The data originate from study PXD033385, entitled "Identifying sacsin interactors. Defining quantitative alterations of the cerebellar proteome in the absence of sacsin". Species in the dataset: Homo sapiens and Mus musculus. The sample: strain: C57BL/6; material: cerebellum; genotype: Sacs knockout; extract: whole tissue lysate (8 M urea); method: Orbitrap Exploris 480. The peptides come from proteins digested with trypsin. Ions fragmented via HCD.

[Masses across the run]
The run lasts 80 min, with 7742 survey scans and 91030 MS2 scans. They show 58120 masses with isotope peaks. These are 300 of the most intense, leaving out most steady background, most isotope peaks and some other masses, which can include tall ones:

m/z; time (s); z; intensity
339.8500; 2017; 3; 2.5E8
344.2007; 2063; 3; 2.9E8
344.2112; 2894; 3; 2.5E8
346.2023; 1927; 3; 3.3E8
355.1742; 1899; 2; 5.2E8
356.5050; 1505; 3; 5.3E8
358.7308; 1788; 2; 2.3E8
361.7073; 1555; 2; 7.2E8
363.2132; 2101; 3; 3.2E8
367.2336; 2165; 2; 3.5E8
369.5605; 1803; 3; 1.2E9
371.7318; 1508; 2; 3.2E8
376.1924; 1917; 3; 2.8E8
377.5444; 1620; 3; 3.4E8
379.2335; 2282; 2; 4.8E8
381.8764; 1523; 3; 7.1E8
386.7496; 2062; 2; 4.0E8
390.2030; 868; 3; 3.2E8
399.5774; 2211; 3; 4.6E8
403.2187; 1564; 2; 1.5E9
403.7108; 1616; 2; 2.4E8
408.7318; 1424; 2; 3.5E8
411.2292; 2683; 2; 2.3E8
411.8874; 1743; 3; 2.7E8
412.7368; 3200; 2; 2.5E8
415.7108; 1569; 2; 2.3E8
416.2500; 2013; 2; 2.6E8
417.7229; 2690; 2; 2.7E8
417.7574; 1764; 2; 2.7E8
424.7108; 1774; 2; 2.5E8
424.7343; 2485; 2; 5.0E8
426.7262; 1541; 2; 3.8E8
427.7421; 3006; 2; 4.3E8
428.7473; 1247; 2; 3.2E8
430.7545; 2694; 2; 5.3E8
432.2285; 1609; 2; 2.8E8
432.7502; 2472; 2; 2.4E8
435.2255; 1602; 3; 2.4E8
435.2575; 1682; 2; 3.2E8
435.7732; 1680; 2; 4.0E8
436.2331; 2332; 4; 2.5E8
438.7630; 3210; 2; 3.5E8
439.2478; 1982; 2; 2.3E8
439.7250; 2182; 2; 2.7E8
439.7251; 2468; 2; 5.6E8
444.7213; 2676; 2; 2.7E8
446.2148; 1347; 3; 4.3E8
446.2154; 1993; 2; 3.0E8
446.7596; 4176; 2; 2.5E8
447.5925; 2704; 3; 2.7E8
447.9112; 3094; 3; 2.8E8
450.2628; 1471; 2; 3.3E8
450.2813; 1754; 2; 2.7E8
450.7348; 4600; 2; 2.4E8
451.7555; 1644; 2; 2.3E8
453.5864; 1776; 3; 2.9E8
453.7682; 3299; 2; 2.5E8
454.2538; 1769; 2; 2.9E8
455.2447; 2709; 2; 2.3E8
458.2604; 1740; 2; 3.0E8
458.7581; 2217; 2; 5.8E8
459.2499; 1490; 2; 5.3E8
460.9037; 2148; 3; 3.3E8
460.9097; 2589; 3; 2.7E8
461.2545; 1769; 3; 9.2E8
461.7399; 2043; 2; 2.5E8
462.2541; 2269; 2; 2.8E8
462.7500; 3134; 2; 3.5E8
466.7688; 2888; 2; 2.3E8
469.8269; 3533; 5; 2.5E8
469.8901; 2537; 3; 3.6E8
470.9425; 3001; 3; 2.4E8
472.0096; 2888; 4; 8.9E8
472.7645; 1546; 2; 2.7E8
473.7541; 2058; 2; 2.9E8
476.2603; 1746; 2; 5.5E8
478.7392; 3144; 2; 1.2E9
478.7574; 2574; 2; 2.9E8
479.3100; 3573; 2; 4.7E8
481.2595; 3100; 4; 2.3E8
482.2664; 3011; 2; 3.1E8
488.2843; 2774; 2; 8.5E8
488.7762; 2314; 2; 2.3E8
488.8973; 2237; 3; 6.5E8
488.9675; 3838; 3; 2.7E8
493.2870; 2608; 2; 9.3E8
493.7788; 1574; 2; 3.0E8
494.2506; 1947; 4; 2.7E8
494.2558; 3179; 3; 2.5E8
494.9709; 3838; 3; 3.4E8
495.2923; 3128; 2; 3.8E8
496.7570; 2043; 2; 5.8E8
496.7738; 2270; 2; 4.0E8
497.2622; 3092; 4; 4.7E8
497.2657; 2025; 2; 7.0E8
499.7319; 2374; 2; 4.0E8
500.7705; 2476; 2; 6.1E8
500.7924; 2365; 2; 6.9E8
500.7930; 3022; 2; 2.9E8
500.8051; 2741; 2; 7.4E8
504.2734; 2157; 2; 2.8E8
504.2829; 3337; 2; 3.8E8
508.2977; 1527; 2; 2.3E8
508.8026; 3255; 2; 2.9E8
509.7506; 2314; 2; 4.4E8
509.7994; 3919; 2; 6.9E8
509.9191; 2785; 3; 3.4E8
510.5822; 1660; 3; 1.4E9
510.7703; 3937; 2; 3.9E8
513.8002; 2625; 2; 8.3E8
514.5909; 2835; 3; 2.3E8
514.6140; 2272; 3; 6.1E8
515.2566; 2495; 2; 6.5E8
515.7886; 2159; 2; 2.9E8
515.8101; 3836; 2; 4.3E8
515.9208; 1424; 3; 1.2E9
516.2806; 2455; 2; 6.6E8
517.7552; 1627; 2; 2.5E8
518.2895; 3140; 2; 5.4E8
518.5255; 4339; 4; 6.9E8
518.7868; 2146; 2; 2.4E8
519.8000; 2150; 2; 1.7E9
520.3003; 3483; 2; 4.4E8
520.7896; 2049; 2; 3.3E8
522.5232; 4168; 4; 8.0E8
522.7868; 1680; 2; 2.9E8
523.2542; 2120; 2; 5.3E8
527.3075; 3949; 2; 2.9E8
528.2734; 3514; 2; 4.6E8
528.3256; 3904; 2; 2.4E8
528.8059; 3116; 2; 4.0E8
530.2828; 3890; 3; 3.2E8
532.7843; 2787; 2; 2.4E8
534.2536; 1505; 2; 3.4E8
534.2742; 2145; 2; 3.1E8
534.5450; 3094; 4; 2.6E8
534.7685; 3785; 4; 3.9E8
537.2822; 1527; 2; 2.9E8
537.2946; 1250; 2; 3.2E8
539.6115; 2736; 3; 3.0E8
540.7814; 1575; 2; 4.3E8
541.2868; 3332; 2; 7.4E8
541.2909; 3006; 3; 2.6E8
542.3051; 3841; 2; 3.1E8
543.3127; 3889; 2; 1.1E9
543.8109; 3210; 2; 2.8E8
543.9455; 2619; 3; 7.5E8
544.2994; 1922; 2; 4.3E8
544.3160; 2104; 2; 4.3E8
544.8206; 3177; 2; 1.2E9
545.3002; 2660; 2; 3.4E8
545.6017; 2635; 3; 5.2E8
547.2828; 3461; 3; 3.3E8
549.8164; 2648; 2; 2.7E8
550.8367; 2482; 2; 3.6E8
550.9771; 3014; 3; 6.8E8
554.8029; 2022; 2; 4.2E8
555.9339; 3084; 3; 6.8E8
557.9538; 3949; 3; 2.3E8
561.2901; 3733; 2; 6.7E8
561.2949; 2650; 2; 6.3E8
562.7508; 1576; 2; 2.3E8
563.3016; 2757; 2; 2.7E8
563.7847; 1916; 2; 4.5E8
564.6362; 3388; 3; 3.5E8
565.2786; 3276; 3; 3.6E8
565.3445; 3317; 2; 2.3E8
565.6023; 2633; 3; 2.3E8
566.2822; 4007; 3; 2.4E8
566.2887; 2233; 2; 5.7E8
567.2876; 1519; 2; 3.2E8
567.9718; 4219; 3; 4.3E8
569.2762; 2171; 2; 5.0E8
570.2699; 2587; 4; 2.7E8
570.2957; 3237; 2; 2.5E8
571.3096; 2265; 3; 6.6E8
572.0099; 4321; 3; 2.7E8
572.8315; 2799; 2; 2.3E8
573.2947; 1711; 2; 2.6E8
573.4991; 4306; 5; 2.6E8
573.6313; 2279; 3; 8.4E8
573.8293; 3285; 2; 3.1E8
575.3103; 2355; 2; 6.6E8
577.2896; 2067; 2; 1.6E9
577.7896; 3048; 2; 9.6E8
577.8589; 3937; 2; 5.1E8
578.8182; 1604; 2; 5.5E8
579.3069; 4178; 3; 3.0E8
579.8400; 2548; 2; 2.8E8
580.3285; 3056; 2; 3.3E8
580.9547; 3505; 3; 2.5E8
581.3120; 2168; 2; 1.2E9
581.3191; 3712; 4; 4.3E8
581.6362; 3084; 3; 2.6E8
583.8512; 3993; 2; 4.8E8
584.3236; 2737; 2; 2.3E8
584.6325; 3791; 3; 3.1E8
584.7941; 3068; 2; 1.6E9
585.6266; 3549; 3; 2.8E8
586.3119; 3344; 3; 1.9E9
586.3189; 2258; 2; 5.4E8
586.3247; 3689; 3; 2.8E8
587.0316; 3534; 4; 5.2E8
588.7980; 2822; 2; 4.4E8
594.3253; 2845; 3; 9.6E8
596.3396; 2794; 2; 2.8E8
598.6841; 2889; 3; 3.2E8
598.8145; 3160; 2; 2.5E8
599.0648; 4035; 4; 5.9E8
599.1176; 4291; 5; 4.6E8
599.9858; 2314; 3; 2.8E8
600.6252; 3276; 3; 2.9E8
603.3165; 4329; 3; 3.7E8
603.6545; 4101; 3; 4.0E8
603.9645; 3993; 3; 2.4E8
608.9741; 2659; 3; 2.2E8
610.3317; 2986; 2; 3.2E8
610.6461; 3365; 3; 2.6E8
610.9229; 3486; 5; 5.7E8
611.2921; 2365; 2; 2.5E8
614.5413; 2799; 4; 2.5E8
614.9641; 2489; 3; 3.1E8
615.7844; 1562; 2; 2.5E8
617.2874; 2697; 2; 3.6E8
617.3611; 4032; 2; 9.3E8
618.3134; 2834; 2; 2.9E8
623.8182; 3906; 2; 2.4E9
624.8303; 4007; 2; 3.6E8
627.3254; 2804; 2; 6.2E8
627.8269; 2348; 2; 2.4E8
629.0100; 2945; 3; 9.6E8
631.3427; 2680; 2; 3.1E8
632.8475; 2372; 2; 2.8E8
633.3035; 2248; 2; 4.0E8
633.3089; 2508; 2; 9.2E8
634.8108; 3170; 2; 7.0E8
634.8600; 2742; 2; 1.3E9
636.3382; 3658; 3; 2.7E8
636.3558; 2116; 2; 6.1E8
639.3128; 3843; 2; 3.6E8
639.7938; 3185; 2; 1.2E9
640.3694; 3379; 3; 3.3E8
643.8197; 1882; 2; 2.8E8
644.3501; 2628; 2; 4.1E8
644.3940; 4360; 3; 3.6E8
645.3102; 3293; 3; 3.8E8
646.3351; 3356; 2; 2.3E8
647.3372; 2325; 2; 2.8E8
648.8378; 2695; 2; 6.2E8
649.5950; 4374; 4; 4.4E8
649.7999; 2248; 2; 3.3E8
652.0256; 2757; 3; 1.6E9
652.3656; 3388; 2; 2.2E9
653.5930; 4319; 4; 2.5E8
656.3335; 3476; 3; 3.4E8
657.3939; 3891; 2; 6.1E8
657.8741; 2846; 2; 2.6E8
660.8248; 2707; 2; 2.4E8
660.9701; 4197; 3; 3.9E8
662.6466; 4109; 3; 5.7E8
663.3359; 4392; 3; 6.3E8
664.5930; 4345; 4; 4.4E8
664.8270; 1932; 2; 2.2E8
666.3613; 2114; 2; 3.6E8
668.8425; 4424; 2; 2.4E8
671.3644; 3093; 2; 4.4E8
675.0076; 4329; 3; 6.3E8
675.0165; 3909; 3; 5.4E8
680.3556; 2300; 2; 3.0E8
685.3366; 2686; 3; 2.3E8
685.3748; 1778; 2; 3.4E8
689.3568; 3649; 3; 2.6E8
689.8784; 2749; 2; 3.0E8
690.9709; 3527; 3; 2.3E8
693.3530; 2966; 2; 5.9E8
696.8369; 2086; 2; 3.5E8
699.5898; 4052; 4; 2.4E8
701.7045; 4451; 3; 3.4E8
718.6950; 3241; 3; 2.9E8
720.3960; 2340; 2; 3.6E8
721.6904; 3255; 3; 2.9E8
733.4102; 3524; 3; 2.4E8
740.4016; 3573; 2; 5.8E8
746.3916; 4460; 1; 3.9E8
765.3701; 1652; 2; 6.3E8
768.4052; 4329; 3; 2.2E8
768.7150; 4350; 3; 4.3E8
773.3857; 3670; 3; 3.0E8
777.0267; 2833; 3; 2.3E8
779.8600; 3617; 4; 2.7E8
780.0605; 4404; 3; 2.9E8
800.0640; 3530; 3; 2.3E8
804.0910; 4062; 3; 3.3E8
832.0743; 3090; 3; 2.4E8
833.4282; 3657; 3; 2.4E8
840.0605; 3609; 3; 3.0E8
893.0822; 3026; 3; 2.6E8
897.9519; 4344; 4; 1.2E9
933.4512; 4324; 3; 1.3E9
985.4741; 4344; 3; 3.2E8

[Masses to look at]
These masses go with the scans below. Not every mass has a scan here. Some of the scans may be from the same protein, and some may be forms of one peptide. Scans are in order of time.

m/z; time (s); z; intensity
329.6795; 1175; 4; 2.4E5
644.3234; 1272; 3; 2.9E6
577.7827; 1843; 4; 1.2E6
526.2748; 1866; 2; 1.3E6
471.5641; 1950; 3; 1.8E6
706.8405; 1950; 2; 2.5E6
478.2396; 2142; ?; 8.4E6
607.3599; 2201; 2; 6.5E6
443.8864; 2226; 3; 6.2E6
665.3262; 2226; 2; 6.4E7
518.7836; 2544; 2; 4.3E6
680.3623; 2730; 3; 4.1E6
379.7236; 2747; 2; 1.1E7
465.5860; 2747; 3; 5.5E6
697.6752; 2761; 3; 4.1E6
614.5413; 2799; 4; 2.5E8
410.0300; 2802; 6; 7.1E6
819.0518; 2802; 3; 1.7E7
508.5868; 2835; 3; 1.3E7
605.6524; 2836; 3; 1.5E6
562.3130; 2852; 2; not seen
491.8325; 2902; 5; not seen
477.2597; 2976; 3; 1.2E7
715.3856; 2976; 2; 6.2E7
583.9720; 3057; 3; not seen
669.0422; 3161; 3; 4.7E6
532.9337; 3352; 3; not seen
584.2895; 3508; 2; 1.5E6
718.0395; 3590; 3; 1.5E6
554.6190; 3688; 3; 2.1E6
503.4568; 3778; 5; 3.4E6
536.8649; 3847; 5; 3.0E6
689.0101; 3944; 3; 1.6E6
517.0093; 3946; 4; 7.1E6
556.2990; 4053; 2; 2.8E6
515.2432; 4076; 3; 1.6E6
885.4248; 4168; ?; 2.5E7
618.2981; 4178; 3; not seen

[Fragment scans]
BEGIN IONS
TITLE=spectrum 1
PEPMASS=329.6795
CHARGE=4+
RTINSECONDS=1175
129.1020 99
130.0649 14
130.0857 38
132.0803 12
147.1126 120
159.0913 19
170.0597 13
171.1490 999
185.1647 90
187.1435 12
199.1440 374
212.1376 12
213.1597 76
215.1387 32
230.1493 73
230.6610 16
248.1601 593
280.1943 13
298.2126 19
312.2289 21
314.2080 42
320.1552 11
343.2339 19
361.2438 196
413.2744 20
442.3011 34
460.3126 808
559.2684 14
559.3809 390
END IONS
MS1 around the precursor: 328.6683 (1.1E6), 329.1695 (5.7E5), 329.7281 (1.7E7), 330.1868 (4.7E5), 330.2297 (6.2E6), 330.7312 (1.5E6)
Explained peaks: no ion series assigned
Candidate: no peptide assigned

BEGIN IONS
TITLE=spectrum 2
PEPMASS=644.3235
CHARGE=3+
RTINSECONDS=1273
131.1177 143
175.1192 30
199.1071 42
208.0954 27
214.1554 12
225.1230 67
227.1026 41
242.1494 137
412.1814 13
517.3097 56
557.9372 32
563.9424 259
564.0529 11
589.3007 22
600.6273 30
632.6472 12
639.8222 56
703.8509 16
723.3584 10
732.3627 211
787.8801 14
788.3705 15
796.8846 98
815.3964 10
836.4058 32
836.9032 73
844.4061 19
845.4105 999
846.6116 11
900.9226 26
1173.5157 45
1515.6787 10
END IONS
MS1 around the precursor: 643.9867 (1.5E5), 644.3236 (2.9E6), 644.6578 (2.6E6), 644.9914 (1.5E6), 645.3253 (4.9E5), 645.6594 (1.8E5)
Explained peaks:
ion	m/z
y1	175.1192
int. PE-CO	199.1071
a2	214.1554
b2-NH3	225.1230
int. PE	227.1026
b2	242.1494
int. QPEG	412.1814
y5	517.3097
y17³⁺	563.9424
y12²⁺	589.3007
y13²⁺	639.8222
y14²⁺	703.8509
y15-H2O²⁺	723.3584
y15²⁺	732.3627
y16-H2O²⁺	787.8801
y16-NH3²⁺	788.3705
y16²⁺	796.8846
y17-H2O²⁺	836.4058
y17-NH3²⁺	836.9032
y17²⁺	845.4105
y18-NH3²⁺	900.9226
Candidate: LQPEGQTSGSSRADGVSVR - fairly high

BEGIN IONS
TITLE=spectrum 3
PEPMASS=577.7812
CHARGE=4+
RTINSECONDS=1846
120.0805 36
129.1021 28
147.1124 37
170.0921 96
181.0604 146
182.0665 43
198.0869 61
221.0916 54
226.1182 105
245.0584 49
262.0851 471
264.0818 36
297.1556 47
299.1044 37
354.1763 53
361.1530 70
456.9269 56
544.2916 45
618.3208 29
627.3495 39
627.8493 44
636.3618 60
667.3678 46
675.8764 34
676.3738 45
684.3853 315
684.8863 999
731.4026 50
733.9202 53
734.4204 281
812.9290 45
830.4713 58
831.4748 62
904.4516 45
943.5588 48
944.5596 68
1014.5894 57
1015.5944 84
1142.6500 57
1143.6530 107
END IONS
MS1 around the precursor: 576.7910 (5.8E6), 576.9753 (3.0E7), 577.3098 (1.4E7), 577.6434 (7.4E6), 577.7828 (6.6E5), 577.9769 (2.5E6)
Explained peaks:
ion	m/z
imm. F	120.0805
y1-H2O	129.1021
y1	147.1124
y12³⁺	456.9269
y11²⁺	627.8493
y12-H2O²⁺	675.8764
y12-NH3²⁺	676.3738
y12²⁺	684.8863
Candidate: C(cam)SEC(cam)GKAFNQKGALQTHMIK - low
Probably co-isolated: NM(ox)VPQQALVIREGEK/3 at m/z 576.64, with b2 262.0851, b3 361.1530, y5 618.3208, y6 731.4026, y7 830.4713, y8 943.5588, y9 1014.5894, y10 1142.6500

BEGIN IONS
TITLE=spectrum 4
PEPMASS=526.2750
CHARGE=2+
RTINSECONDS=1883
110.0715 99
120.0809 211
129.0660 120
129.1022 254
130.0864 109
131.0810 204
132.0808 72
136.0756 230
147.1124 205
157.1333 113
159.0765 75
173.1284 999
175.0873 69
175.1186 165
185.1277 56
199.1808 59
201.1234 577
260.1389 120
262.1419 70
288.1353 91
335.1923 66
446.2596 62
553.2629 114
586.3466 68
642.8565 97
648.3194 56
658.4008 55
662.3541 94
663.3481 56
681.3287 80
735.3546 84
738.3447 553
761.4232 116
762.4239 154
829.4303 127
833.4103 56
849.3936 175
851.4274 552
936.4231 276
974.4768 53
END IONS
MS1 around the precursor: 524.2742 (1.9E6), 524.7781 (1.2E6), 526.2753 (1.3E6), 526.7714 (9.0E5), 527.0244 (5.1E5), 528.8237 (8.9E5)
Explained peaks:
ion	m/z
y1-H2O	129.1022
y1-NH3	130.0864
y1	147.1124
a2	173.1284
b2	201.1234
y3	335.1923
y5	553.2629
y6	681.3287
y7	738.3447
y8-H2O	833.4103
y8	851.4274
Candidate: SLLGQSMSTK - high

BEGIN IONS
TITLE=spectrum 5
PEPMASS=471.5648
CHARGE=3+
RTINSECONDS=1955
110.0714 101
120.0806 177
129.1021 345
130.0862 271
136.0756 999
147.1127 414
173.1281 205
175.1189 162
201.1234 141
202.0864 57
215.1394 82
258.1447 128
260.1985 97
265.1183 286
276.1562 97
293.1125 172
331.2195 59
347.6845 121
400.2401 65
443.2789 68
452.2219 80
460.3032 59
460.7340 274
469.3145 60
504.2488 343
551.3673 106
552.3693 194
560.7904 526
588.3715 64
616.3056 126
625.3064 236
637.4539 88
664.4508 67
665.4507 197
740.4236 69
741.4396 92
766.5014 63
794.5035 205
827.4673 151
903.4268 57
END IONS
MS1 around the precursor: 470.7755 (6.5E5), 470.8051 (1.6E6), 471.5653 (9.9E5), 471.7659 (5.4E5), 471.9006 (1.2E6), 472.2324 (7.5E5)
Explained peaks:
ion	m/z
imm. Y	136.0756
int. IS-CO	173.1281
y1	175.1189
int. IS	201.1234
a2	265.1183
b2	293.1125
y2	331.2195
y5²⁺	347.6845
y7-NH3²⁺	452.2219
y7²⁺	460.7340
y8²⁺	504.2488
y9²⁺	560.7904
y10-H2O²⁺	616.3056
y10²⁺	625.3064
y7-NH3	903.4268
Candidate: YEISPEAYERR - high

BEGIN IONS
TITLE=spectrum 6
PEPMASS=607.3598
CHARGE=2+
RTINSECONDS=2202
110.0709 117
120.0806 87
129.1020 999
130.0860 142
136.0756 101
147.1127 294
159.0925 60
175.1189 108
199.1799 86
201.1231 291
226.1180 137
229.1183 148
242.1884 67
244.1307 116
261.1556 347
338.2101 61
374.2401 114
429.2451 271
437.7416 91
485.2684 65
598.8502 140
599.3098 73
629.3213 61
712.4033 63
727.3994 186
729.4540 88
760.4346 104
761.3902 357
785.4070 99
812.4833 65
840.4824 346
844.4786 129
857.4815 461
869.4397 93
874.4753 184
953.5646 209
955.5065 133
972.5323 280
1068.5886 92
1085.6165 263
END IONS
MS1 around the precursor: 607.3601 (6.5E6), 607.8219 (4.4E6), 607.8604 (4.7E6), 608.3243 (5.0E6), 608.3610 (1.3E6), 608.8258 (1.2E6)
Explained peaks:
ion	m/z
y1-H2O	129.1020
y1-NH3	130.0860
y1	147.1127
b2	242.1884
y2-NH3	244.1307
y2	261.1556
y3	374.2401
b4	485.2684
parent-NH3²⁺	598.8502
b6	727.3994
y6	729.4540
a7	812.4833
b7	840.4824
y7	844.4786
b8	953.5646
y8-NH3	955.5065
y8	972.5323
y9-NH3	1068.5886
y9	1085.6165
Candidate: KLQDELLLNK - high

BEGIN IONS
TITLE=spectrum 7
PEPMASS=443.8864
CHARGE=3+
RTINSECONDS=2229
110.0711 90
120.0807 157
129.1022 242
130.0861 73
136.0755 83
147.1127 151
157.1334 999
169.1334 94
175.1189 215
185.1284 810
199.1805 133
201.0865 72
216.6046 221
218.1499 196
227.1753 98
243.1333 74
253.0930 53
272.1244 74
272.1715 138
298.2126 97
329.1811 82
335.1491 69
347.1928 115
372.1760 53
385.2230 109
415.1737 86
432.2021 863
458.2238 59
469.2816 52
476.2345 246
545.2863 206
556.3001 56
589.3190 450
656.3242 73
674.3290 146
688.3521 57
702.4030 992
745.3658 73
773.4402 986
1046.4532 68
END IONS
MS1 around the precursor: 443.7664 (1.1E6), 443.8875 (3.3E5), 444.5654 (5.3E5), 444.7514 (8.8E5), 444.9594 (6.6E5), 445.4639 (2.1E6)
Explained peaks:
ion	m/z
a2	157.1334
y1	175.1189
b2	185.1284
int. EA	201.0865
y3²⁺	216.6046
int. EL	243.1333
int. VGD	272.1244
y2	335.1491
y3-NH3	415.1737
y3	432.2021
y4	545.2863
b7	656.3242
y5	674.3290
y6	745.3658
y9	1046.4532
Candidate: ALVGDEAELPC(cam)R - high

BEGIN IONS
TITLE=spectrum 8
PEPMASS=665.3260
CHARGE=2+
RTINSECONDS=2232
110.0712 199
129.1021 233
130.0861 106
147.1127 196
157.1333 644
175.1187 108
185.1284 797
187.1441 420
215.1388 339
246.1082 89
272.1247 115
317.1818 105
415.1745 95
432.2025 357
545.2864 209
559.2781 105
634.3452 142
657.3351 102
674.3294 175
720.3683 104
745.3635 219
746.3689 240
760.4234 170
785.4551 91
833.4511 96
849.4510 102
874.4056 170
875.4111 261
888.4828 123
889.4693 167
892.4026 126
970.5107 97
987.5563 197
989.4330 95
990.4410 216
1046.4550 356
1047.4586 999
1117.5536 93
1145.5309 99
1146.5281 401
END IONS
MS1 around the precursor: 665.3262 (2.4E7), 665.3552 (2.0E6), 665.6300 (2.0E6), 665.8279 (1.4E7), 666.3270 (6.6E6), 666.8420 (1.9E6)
The same neutral mass as scan 7, in a different charge state and at about the same time. Recurring here: scan 7's b2, y1, y3, y4, y5, y6 and y9.
Explained peaks:
ion	m/z
a2	157.1333
y1	175.1187
b2	185.1284
int. VGD	272.1247
y3-NH3	415.1745
y3	432.2025
y4	545.2864
y5	674.3294
y6	745.3635
y7	874.4056
y8	989.4330
y9	1046.4550
y10	1145.5309
Candidate: ALVGDEAELPC(cam)R - high

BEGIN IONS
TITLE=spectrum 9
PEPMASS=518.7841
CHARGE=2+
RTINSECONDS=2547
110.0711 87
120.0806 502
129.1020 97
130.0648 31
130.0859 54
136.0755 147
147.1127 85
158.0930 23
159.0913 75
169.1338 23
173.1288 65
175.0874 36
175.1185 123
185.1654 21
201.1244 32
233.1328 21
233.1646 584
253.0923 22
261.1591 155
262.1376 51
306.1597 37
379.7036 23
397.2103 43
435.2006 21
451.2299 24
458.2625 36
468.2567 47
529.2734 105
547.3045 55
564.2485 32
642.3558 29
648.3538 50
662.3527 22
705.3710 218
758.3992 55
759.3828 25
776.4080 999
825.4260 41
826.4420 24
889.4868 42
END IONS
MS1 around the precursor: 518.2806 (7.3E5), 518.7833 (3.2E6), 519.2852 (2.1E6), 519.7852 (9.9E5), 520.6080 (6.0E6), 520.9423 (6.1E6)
Explained peaks:
ion	m/z
imm. F	120.0806
y1-NH3	158.0930
y1	175.1185
a2	233.1646
b2	261.1591
y8-H2O²⁺	379.7036
b6-H2O	529.2734
y5	547.3045
y6	648.3538
y7	705.3710
y8-H2O	758.3992
y8-NH3	759.3828
y8	776.4080
y9	889.4868
Candidate: FIAGTGCLVR - high

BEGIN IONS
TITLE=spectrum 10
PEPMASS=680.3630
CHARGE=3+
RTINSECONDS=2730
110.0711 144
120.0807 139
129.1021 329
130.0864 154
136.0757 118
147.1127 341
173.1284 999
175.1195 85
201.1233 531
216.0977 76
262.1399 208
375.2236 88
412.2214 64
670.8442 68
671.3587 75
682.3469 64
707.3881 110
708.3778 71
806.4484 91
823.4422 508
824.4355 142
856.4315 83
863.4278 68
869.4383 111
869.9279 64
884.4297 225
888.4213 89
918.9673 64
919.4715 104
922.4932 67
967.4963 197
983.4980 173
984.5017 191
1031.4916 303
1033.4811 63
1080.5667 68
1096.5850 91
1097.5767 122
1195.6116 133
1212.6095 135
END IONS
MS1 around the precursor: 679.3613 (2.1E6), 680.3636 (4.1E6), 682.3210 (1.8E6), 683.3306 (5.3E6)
Explained peaks:
ion	m/z
imm. H	110.0711
y1-H2O	129.1021
y1-NH3	130.0864
y1	147.1127
a2	173.1284
b2	201.1233
int. SQ	216.0977
y7²⁺	412.2214
y6-H2O	708.3778
y7	823.4422
y16²⁺	863.4278
y8	922.4932
y10	1080.5667
y11	1195.6116
Candidate: SLISQTTIDSAVPQHNSLK - fairly high

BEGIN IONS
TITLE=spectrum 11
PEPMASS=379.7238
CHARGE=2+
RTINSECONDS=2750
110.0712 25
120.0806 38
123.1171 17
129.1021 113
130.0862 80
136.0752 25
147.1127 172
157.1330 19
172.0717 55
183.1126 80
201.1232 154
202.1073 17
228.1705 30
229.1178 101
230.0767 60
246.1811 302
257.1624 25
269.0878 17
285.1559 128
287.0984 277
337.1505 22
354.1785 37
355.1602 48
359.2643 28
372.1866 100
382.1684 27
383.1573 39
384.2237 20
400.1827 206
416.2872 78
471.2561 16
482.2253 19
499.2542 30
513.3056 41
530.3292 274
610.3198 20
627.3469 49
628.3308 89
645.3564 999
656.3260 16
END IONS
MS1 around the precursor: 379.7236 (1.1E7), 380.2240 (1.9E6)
Explained peaks:
ion	m/z
y1-H2O	129.1021
y1-NH3	130.0862
y1	147.1127
int. NG	172.0717
a2	201.1232
y2-H2O	228.1705
b2	229.1178
int. DN	230.0767
y2	246.1811
int. NGI	285.1559
int. DNG	287.0984
y3	359.2643
a4	372.1866
b4-H2O	382.1684
b4-NH3	383.1573
int. NGIV	384.2237
b4	400.1827
y4	416.2872
y5-NH3	513.3056
y5	530.3292
y6-H2O	627.3469
y6-NH3	628.3308
y6	645.3564
Candidate: IDNGIVK - high

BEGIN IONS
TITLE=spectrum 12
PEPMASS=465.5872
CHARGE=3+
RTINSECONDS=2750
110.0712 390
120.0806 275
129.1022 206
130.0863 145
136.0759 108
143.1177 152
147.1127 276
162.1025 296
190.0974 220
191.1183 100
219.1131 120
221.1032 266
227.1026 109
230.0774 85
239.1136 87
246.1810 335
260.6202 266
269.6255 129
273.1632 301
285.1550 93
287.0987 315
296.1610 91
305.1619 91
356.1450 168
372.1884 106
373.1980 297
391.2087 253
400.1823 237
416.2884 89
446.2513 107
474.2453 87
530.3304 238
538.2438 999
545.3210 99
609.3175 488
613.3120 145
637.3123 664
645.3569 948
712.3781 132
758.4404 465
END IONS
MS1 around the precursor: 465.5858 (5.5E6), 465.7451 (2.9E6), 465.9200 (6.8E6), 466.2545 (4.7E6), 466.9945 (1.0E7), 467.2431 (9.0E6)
Against scan 11, the neutral mass is about 636.31 Da heavier. The two peak together, so the shorter may have broken off the longer in the ion source. The peaks in common include scan 11's y1, y2, y4, y5 and y6.
Explained peaks:
ion	m/z
imm. F	120.0806
y1-H2O	129.1022
y1-NH3	130.0863
y1	147.1127
int. DN	230.0774
y2	246.1810
b4-H2O²⁺	260.6202
b4²⁺	269.6255
int. NGI	285.1550
int. DNG	287.0987
b3-H2O	373.1980
b3	391.2087
int. IDNG	400.1823
y4	416.2884
b4-CH4SO	474.2453
y5	530.3304
b4	538.2438
a5	609.3175
b5	637.3123
y6	645.3569
y7	758.4404
Candidate: RFSM(ox)VIDNGIVK - high

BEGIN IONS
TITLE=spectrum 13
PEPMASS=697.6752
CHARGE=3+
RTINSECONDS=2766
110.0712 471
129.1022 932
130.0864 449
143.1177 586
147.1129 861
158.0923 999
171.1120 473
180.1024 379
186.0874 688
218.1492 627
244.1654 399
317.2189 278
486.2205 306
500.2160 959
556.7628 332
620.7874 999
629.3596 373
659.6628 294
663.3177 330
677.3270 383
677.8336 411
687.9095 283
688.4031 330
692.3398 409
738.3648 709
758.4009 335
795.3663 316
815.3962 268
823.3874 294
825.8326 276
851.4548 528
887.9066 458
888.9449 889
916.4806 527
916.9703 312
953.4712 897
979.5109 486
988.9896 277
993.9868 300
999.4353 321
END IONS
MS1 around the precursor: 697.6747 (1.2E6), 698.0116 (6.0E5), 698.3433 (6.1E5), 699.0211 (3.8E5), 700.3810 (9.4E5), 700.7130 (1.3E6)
Explained peaks:
ion	m/z
imm. H	110.0712
y1-H2O	129.1022
y1-NH3	130.0864
int. VA-CO	143.1177
y1	147.1129
a2	158.0923
int. VA	171.1120
b2	186.0874
y2	218.1492
y3	317.2189
b8²⁺	500.2160
b9²⁺	556.7628
b10²⁺	620.7874
y16³⁺	659.6628
b11²⁺	677.3270
b11²⁺ isotope	677.8336
y6	738.3648
b13²⁺	823.3874
y7	851.4548
b14²⁺	887.9066
y14²⁺	888.9449
y15²⁺	953.4712
y8	979.5109
y16²⁺	988.9896
b8	999.4353
Candidate: NAEFDRHEIQIYEEVAK - high

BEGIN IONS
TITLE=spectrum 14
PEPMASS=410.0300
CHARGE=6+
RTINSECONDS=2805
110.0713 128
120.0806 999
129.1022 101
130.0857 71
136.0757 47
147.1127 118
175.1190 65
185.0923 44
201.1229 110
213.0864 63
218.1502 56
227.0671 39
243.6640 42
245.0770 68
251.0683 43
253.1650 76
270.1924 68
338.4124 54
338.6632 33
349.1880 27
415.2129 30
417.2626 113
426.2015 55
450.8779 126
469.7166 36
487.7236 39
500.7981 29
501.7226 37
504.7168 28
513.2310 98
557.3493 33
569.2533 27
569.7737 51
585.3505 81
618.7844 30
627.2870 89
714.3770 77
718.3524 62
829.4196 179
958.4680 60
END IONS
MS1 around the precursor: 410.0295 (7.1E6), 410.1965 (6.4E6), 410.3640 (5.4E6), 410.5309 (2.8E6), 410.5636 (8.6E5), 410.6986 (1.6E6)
Explained peaks:
ion	m/z
imm. H	110.0713
imm. F	120.0806
y1-H2O	129.1022
y1-NH3	130.0857
y1	147.1127
int. PD-CO	185.0923
y2-NH3	201.1229
int. PD	213.0864
y2	218.1502
int. ED-H2O	227.0671
int. ED	245.0770
b2-NH3	253.1650
b2	270.1924
y3	349.1880
b7²⁺	415.2129
b3	417.2626
y7²⁺	426.2015
y12³⁺	450.8779
y8²⁺	469.7166
y9-NH3²⁺	504.7168
y9²⁺	513.2310
y10²⁺	569.7737
b5	585.3505
y11²⁺	627.2870
b7	829.4196
b8	958.4680
Candidate: LRFPAEDEFPDLSSHNNHMAK - fairly high

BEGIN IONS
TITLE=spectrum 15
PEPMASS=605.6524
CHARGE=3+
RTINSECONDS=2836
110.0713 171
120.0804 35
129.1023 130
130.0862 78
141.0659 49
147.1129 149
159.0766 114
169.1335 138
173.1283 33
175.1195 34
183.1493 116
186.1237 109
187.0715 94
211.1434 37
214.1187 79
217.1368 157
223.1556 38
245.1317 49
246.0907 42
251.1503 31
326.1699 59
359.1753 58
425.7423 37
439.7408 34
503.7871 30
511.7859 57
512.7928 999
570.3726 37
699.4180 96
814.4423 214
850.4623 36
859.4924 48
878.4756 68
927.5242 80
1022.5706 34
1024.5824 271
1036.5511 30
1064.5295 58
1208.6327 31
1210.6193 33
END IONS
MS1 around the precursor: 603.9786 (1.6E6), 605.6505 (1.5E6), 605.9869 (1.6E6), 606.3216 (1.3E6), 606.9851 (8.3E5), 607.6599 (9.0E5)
Explained peaks:
ion	m/z
imm. H	110.0713
y1	175.1195
y3-H2O²⁺	186.1237
a2	223.1556
b2	251.1503
y7	859.4924
y10	1208.6327
Candidate: HLEINPDHS(fo)IIETLR - very low; HLEINPDHSIIET(fo)LR - very low
The doubt is over which residue is modified.

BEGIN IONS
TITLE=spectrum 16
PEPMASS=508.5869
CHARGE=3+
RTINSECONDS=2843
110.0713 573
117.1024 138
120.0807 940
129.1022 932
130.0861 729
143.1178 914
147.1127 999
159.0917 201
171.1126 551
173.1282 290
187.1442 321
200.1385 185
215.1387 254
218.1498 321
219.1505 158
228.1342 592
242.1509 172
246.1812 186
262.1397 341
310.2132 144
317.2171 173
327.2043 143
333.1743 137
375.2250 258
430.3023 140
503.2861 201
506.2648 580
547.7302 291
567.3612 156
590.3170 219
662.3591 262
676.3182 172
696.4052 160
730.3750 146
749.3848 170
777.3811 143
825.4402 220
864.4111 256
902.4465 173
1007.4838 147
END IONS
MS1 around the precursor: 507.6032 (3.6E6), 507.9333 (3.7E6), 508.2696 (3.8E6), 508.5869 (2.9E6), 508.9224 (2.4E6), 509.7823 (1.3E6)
Explained peaks:
ion	m/z
imm. H	110.0713
y1-H2O	129.1022
y1-NH3	130.0861
y1	147.1127
imm. W	159.0917
a2	173.1282
y2	246.1812
y3	317.2171
y4	430.3023
y8²⁺	506.2648
b9²⁺	547.7302
y5	567.3612
y6	696.4052
y7	825.4402
Candidate: SLT(-h2o)NDWEEHLAVK - low; S(-h2o)LTNDWEEHLAVK - very low; SLTND(-h2o)WEEHLAVK - very low
The doubt is over which residue is modified.

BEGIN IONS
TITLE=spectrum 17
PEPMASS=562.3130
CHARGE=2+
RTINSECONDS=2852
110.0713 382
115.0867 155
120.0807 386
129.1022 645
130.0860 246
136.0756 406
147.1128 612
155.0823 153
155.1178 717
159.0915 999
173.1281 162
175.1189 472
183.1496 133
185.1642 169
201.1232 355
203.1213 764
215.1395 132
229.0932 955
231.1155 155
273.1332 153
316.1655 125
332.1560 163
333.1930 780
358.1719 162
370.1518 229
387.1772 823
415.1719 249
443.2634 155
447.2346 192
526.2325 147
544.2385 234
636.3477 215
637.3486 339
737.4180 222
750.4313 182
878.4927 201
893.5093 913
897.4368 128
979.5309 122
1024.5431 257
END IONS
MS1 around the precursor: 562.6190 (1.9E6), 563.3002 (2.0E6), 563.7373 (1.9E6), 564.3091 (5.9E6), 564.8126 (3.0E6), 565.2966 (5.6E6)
Explained peaks:
ion	m/z
y1-H2O	129.1022
y1-NH3	130.0860
imm. Y	136.0756
y1	147.1128
a2	203.1213
b2	231.1155
int. GVNS	358.1719
y6	737.4180
y8	893.5093
y9	1024.5431
Candidate: VMGVNSYILK - fairly high

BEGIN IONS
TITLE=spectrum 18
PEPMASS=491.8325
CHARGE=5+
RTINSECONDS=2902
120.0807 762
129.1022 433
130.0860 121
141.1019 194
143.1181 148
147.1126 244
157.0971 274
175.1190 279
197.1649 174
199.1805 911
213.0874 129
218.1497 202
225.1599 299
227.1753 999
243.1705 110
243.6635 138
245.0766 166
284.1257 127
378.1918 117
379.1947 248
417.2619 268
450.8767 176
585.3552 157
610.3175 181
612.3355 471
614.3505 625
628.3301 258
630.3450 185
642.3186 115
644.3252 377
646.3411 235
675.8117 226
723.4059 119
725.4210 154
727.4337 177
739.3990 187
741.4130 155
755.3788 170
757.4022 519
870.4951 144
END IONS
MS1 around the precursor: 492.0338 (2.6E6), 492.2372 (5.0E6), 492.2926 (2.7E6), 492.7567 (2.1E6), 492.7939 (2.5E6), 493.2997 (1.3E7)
The same neutral mass as scan 14, in a different charge state, but 2 min later. Shared peaks include scan 14's b3, b5, y1, y2 and y12³⁺.
Explained peaks:
ion	m/z
imm. F	120.0807
y1-H2O	129.1022
y1-NH3	130.0860
y1	147.1126
y2	218.1497
b3	417.2619
y12³⁺	450.8767
b5	585.3552
y12²⁺	675.8117
Candidate: LRFPAEDEFPDLSSHNNHMAK - medium

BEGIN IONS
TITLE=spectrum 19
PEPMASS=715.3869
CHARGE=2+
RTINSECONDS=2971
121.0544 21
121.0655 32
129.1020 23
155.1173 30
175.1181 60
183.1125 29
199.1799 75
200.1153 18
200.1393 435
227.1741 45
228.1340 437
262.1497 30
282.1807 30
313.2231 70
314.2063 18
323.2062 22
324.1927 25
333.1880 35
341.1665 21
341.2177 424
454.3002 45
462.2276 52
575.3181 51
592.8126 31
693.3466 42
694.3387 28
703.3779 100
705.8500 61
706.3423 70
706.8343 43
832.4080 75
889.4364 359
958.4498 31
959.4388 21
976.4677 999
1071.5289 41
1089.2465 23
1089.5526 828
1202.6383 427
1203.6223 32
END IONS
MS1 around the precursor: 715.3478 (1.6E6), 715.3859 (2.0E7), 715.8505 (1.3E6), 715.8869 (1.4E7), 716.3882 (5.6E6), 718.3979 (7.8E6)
Explained peaks:
ion	m/z
y1	175.1181
int. LL-CO	199.1799
a2	200.1393
int. LL	227.1741
b2	228.1340
y2	262.1497
a3	313.2231
int. LLS	314.2063
b3-H2O	323.2062
b3-NH3	324.1927
y3	333.1880
b3	341.2177
b4	454.3002
y4	462.2276
y5	575.3181
y11-H2O²⁺	592.8126
y6	703.3779
y7	832.4080
y8	889.4364
y9-H2O	958.4498
y9-NH3	959.4388
y9	976.4677
y10-H2O	1071.5289
y10	1089.5526
y11	1202.6383
Candidate: NLLLSGEQLEASR - high

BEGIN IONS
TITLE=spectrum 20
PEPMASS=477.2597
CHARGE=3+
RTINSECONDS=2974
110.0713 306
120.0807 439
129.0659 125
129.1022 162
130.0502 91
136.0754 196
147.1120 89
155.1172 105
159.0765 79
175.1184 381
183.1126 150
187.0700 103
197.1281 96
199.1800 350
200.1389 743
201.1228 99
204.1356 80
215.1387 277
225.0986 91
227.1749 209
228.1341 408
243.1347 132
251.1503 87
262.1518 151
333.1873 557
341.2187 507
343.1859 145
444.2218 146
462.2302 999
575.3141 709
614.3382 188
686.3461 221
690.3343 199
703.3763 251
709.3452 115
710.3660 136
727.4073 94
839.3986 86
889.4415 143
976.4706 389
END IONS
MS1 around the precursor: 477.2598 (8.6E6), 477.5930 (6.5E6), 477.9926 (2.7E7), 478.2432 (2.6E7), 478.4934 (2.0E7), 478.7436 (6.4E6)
The same neutral mass as scan 19, at another charge and at about the same time. The peaks in common include that scan's y1, y2, y3, y4, y5, y6, y8 and y9.
Explained peaks:
ion	m/z
int. AS	159.0765
y1	175.1184
int. LS-H2O	183.1126
int. GE	187.0700
int. LL-CO	199.1800
a2	200.1389
int. LS	201.1228
int. LE-CO	215.1387
int. LL	227.1749
b2	228.1341
int. LE	243.1347
y2	262.1518
y3	333.1873
b3	341.2187
y6-H2O²⁺	343.1859
y4-H2O	444.2218
y4	462.2302
y5	575.3141
y6-NH3	686.3461
y6	703.3763
b7-NH3	710.3660
b7	727.4073
y8	889.4415
y9	976.4706
Candidate: NLLLSGEQLEASR - high

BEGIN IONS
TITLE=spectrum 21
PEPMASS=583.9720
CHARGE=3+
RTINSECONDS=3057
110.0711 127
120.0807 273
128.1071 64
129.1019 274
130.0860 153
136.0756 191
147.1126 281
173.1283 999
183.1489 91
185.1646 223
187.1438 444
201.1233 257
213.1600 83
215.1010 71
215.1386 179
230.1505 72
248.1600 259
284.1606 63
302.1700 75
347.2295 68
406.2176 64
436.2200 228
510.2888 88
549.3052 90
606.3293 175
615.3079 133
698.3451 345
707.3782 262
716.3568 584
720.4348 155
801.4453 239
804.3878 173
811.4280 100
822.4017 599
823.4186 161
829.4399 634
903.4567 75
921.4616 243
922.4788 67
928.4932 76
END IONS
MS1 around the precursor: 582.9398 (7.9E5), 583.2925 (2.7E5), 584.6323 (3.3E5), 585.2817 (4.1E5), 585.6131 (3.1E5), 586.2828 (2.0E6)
Explained peaks:
ion	m/z
y1-H2O	129.1019
y1-NH3	130.0860
y1	147.1126
int. IV-CO	185.1646
int. TL-CO	187.1438
int. IV	213.1600
int. VD	215.1010
int. TL	215.1386
y2-H2O	230.1505
y2	248.1600
b7-H2O²⁺	406.2176
y4	436.2200
y5	549.3052
y6	606.3293
b5	615.3079
b6-H2O	698.3451
y7	707.3782
b6	716.3568
a7	801.4453
y8-H2O	804.3878
b7-H2O	811.4280
y8	822.4017
b7	829.4399
y9-H2O	903.4567
y9	921.4616
Candidate: Q(deam)DRTLTIVDTGIGMTK - fairly high

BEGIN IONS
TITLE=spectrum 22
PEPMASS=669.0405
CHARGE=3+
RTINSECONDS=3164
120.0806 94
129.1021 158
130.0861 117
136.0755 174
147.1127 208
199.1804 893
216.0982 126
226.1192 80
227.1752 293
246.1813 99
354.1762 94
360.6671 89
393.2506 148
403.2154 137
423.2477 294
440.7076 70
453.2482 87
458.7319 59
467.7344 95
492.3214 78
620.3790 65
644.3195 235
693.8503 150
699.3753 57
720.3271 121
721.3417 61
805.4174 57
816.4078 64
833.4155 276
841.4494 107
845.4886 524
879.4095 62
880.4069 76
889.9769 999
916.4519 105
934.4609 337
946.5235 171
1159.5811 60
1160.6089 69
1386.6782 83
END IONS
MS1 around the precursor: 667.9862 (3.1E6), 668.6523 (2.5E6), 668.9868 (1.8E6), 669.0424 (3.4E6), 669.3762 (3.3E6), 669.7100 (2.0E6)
Explained peaks:
ion	m/z
imm. F	120.0806
y1-H2O	129.1021
y1-NH3	130.0861
imm. Y	136.0755
y1	147.1127
a2	199.1804
int. PQ	226.1192
b2	227.1752
y2	246.1813
int. PQQ	354.1762
y3	393.2506
y7²⁺	423.2477
int. PQQV	453.2482
y4	492.3214
y5	620.3790
int. PSYRDT	720.3271
y14²⁺	841.4494
y7	845.4886
y15²⁺	889.9769
Candidate: ILPSYRDTITPQQVFVK - high

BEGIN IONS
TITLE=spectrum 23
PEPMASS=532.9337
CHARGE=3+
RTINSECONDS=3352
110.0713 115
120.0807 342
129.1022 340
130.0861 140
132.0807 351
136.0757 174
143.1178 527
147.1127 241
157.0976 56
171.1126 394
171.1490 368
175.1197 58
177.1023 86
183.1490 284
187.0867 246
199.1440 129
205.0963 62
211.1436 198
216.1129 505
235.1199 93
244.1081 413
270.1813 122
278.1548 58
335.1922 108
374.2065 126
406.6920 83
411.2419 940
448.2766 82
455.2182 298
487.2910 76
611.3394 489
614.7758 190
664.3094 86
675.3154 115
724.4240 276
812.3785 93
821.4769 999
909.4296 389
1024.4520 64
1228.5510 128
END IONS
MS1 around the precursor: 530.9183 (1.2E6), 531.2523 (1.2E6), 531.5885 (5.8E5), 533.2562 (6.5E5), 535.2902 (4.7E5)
Explained peaks:
ion	m/z
imm. H	110.0713
imm. F	120.0807
y1-H2O	129.1022
y1-NH3	130.0861
imm. Y	136.0757
a2	143.1178
y1	147.1127
b2	171.1126
b3	270.1813
y2	278.1548
y6²⁺	406.6920
y7²⁺	455.2182
y10²⁺	614.7758
y11²⁺	664.3094
y5	675.3154
y6	812.3785
y7	909.4296
y8	1024.4520
y10	1228.5510
Candidate: AVVVGFDPHFSYMK - high

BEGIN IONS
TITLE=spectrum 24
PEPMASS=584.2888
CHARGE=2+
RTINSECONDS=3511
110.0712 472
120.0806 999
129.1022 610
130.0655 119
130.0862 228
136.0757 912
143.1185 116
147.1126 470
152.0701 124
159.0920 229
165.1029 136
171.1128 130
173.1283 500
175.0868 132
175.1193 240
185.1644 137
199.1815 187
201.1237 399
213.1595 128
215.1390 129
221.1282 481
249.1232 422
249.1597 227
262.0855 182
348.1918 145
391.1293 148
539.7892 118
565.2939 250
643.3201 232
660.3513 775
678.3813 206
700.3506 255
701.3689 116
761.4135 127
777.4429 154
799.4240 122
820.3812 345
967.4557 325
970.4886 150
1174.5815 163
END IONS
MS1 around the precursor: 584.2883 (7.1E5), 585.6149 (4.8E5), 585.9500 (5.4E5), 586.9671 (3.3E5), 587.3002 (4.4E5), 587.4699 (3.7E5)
Explained peaks:
ion	m/z
imm. F	120.0806
a2	173.1283
y1	175.1193
b2	201.1237
b3	348.1918
y6-NH3	643.3201
y6	660.3513
b6-H2O	700.3506
y7	820.3812
y8	967.4557
Candidate: SLFC(cam)PLSMGR - fairly high

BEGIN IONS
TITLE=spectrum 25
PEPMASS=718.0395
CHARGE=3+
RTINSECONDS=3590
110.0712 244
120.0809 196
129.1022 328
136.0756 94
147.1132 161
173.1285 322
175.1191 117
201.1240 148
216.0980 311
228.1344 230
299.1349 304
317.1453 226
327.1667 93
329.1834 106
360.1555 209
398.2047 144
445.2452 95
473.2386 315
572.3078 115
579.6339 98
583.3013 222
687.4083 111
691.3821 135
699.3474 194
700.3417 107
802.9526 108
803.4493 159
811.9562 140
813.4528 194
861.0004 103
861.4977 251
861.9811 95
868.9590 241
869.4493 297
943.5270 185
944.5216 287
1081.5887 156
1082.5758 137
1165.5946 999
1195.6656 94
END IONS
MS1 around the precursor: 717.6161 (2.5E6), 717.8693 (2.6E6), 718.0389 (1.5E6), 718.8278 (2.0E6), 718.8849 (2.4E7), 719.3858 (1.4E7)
Explained peaks:
ion	m/z
imm. H	110.0712
imm. F	120.0809
y1	175.1191
b2	216.0980
int. GVA	228.1344
b3-H2O	299.1349
b3	317.1453
int. PFD	360.1555
b4-H2O	398.2047
int. TVPF	445.2452
int. PFDL	473.2386
int. PFDLV	572.3078
y11²⁺	583.3013
y7	687.4083
y16²⁺	868.9590
y11	1165.5946
Candidate: TNTVPFDLVPHEDGVAVSVR - fairly high

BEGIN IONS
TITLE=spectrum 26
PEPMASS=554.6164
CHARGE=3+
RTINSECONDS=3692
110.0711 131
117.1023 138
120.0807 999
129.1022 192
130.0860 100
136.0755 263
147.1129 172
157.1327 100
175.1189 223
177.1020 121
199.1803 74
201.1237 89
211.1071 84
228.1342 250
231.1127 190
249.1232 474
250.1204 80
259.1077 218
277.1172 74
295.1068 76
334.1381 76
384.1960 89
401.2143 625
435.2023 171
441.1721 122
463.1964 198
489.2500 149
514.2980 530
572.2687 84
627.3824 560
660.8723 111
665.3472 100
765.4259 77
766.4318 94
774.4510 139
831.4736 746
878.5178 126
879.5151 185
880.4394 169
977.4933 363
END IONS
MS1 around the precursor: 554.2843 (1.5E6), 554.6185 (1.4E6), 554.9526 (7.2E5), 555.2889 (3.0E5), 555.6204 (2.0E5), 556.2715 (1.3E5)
Explained peaks:
ion	m/z
imm. F	120.0807
y1-H2O	129.1022
y1-NH3	130.0860
y1	147.1129
b6-H2O	441.1721
y8²⁺	489.2500
b7	572.2687
y5	665.3472
y7	880.4394
y8	977.4933
Candidate: EGGSAGLIPSQFLEEK - fairly high

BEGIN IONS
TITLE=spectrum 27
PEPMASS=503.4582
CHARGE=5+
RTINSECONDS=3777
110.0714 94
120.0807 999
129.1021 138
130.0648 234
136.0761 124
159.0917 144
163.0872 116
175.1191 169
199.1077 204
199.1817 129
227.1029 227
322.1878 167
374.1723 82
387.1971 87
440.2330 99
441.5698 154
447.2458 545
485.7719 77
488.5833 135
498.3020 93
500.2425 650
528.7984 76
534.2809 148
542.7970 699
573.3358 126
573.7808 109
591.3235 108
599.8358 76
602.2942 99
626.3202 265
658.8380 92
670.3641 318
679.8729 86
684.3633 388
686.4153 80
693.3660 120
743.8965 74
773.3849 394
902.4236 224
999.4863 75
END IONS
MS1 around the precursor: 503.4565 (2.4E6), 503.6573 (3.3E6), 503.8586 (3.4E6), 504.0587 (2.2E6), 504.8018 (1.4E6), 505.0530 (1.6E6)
Explained peaks:
ion	m/z
imm. H	110.0714
imm. F	120.0807
imm. W	159.0917
y1	175.1191
int. PE-CO	199.1077
int. PE	227.1029
int. FPE	374.1723
y5²⁺	387.1971
y3	440.2330
b8²⁺	485.7719
b4	498.3020
y7²⁺	500.2425
b9-NH3²⁺	534.2809
b9²⁺	542.7970
y8²⁺	573.7808
b10²⁺	591.3235
y4	626.3202
b11²⁺	684.3633
y5	773.3849
y6	902.4236
y7	999.4863
Candidate: LRLDTNTRNPWFPEFWQHR - high

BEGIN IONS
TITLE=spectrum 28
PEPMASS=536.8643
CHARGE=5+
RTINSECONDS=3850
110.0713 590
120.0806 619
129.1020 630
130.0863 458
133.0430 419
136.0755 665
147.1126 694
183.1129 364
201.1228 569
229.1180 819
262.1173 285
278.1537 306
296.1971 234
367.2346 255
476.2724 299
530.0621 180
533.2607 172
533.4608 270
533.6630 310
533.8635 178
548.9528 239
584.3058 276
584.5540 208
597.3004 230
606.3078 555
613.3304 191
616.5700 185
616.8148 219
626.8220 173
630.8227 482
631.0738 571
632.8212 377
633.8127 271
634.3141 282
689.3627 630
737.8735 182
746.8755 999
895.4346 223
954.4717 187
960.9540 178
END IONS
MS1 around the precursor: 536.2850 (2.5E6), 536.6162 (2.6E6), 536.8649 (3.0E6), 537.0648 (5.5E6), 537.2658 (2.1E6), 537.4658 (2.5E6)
Explained peaks:
ion	m/z
imm. H	110.0713
imm. F	120.0806
y1-H2O	129.1020
y1-NH3	130.0863
a1	133.0430
imm. Y	136.0755
y1	147.1126
y4	476.2724
parent-H2O⁵⁺	533.2607
parent-NH3⁵⁺	533.4608
parent-NH3⁵⁺ isotope	533.6630
parent-NH3⁵⁺ 2nd isotope	533.8635
y14³⁺	548.9528
b15³⁺	597.3004
y5	613.3304
y12²⁺	737.8735
b15²⁺	895.4346
b16²⁺	960.9540
Candidate: C(cam)GEIREQYGIQRVEAMFHTLDK - fairly high

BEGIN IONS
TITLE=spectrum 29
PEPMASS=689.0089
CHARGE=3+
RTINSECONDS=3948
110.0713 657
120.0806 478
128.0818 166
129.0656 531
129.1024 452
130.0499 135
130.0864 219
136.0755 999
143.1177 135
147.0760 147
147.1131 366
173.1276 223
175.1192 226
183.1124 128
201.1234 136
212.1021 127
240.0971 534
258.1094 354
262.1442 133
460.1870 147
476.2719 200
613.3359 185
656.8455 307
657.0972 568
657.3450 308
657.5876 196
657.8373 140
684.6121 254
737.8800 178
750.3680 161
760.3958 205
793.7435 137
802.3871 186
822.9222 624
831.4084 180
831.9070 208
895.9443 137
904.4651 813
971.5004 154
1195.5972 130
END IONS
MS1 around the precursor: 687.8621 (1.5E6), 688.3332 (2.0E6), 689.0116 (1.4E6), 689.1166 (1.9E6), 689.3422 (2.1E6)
Compared with scan 28, the neutral mass is about 615.28 Da lighter. The peaks in common include that scan's y1, y4, y5 and y12²⁺.
Explained peaks:
ion	m/z
imm. H	110.0713
imm. F	120.0806
y1-H2O	129.1024
y1-NH3	130.0864
imm. Y	136.0755
y1	147.1131
b2-H2O	240.0971
b2	258.1094
y2	262.1442
b4-H2O	460.1870
y4	476.2719
y5	613.3359
y12²⁺	737.8800
y6	760.3958
y14²⁺	822.9222
y15-NH3²⁺	895.9443
y15²⁺	904.4651
Candidate: EQYGIQRVEAMFHTLDK - high

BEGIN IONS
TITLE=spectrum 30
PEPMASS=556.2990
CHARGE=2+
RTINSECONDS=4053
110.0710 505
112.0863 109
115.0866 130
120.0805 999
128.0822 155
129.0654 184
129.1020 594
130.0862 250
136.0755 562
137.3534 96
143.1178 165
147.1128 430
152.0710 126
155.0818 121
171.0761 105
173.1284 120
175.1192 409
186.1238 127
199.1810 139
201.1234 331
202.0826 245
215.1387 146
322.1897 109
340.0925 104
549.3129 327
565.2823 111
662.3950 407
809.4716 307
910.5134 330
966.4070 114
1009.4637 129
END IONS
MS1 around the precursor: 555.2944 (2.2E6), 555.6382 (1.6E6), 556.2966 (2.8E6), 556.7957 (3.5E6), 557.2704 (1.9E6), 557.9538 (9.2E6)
Explained peaks:
ion	m/z
imm. R-NH3	112.0863
imm. F	120.0805
y1	175.1192
b2	202.0826
y2	322.1897
y4	549.3129
y5	662.3950
y6	809.4716
y7	910.5134
Candidate: SNTFLNIFR - high

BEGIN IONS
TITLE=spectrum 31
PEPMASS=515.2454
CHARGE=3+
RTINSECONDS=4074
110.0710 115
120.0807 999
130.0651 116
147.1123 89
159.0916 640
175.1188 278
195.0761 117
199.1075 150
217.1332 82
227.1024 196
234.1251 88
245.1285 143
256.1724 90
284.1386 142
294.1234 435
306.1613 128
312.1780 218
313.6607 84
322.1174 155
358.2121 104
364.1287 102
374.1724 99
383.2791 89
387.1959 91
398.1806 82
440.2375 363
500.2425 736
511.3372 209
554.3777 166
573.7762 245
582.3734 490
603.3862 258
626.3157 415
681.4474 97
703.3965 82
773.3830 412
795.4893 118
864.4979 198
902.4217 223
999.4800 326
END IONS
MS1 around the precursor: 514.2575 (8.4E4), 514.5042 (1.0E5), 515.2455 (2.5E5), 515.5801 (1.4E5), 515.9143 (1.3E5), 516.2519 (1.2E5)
Relative to scan 27, this peptide measures about 969.54 Da lighter. Recurring here: scan 27's y3, y4, y5, y5²⁺, y6, y7, y7²⁺ and y8²⁺.
Explained peaks:
ion	m/z
imm. H	110.0710
imm. F	120.0807
imm. W	159.0916
y1	175.1188
b2-NH3	195.0761
int. PE-CO	199.1075
int. FP-CO	217.1332
int. PE	227.1024
int. FP	245.1285
int. PW	284.1386
y2	312.1780
y4²⁺	313.6607
int. FPE	374.1724
y5²⁺	387.1959
b3	398.1806
y3	440.2375
y7²⁺	500.2425
y8²⁺	573.7762
y4	626.3157
y5	773.3830
y6	902.4217
y7	999.4800
Candidate: NPWFPEFWQHR - high

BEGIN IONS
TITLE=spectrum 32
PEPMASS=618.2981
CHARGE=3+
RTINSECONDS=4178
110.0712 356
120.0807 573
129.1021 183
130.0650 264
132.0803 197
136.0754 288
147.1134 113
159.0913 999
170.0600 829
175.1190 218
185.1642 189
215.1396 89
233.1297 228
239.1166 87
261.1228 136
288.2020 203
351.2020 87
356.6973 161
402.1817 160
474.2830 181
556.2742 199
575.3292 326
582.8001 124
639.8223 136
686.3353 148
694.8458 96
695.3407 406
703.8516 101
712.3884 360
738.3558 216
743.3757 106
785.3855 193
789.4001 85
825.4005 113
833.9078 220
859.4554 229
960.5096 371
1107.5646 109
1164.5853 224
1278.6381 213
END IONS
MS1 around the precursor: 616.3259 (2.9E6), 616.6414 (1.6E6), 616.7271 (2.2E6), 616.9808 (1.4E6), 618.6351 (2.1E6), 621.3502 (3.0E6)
Explained peaks:
ion	m/z
imm. H	110.0712
imm. F	120.0807
imm. Y	136.0754
imm. W	159.0913
y1	175.1190
int. PY-CO	233.1297
int. PY	261.1228
y2	288.2020
y5²⁺	356.6973
y3	474.2830
y13³⁺	556.2742
y4	575.3292
y9²⁺	582.8001
y10²⁺	639.8223
y11-H2O²⁺	694.8458
y11-NH3²⁺	695.3407
y11²⁺	703.8516
y5	712.3884
y12²⁺	785.3855
y13-NH3²⁺	825.4005
y13²⁺	833.9078
y6	859.4554
y7	960.5096
y8	1107.5646
y9	1164.5853
y10	1278.6381
Candidate: WPYQNGFTFHTWLR - fairly high

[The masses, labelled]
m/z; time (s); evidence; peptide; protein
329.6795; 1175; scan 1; unassigned; -
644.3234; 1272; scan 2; LQPEGQTSGSSRADGVSVR; Ppfia3
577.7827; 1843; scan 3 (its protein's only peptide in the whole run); C(cam)SEC(cam)GKAFNQKGALQTHMIK (uncertain); ZNF236, if the peptide is right (rests on one peptide)
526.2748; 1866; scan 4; SLLGQSMSTK; Trappc9
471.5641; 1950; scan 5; YEISPEAYERR; Tbcb
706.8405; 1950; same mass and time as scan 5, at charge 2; YEISPEAYERR; Tbcb
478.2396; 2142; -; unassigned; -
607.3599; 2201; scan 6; KLQDELLLNK; Ppfia3
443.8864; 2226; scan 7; ALVGDEAELPC(cam)R; Mog
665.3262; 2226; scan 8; ALVGDEAELPC(cam)R; Mog
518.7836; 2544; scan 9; FIAGTGCLVR; Pgp
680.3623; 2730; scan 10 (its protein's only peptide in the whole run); SLISQTTIDSAVPQHNSLK; Ptar1 (rests on one peptide)
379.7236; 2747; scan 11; IDNGIVK; Prdx5
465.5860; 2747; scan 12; RFSM(ox)VIDNGIVK; Prdx5
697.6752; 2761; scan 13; NAEFDRHEIQIYEEVAK; Pals2
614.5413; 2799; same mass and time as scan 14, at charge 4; LRFPAEDEFPDLSSHNNHMAK; Ckb
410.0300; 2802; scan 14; LRFPAEDEFPDLSSHNNHMAK; Ckb
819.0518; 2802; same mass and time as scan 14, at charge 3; LRFPAEDEFPDLSSHNNHMAK; Ckb
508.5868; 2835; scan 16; SLT(-h2o)NDWEEHLAVK (site uncertain); Hsp90aa1
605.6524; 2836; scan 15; HLEINPDHS(fo)IIETLR (only a guess); Hsp90aa1, if the peptide is right
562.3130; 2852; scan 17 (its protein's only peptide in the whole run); VMGVNSYILK; Uqcc1 (rests on one peptide)
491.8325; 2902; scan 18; LRFPAEDEFPDLSSHNNHMAK (uncertain); Ckb, if the peptide is right
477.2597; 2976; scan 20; NLLLSGEQLEASR; Sfxn3
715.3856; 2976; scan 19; NLLLSGEQLEASR; Sfxn3
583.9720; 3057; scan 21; Q(deam)DRTLTIVDTGIGMTK; Hsp90aa1 (or a close relative)
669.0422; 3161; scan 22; ILPSYRDTITPQQVFVK; a variant or close relative of Pals2
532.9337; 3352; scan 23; AVVVGFDPHFSYMK; Pgp
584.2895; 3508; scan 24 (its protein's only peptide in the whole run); SLFC(cam)PLSMGR; Sh2d5 (rests on one peptide)
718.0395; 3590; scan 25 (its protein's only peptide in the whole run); TNTVPFDLVPHEDGVAVSVR; Mul1 (rests on one peptide)
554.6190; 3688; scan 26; EGGSAGLIPSQFLEEK; Pals2
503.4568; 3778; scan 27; LRLDTNTRNPWFPEFWQHR; Grm1
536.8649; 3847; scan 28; C(cam)GEIREQYGIQRVEAMFHTLDK; Grm1
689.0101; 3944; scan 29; EQYGIQRVEAMFHTLDK; Grm1
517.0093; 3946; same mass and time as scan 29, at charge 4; EQYGIQRVEAMFHTLDK; Grm1
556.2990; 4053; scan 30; SNTFLNIFR; Grm1
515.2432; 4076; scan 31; NPWFPEFWQHR; Grm1
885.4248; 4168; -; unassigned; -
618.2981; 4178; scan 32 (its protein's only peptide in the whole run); WPYQNGFTFHTWLR; Lrba (rests on one peptide)

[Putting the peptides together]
- Scans 2 and 6: 2 peptides of Liprin-alpha-3 (Ppfia3, P60469). These scans cover residues 471-480 and 1172-1190 of its 1194 residues.
- Scans 9 and 23: 2 peptides of Glycerol-3-phosphate phosphatase (Pgp, Q8CHP8). These scans cover residues 167-180 and 211-220 of its 321 residues.
- Scans 11 and 12: 2 peptides of Peroxiredoxin-5, mitochondrial (Prdx5, P99029). These scans cover residues 176-187 of its 210 residues.
- Scans 13, 22 and 26: 3 peptides of Protein PALS2 (Pals2, Q9JLB0) or of its close relatives.
- Scans 16 and 21: 2 peptides of Heat shock protein HSP 90-alpha (Hsp90aa1, P07901). These scans cover residues 85-100 and 316-328 of its 733 residues. 1 of the peptides could also come from a close relative. Scan 15 may belong here too.
- Scans 27, 28, 29, 30 and 31: 5 peptides of Metabotropic glutamate receptor 1 (Grm1, P97772). These scans cover residues 67-88, 357-375 and 869-877 of its 1199 residues.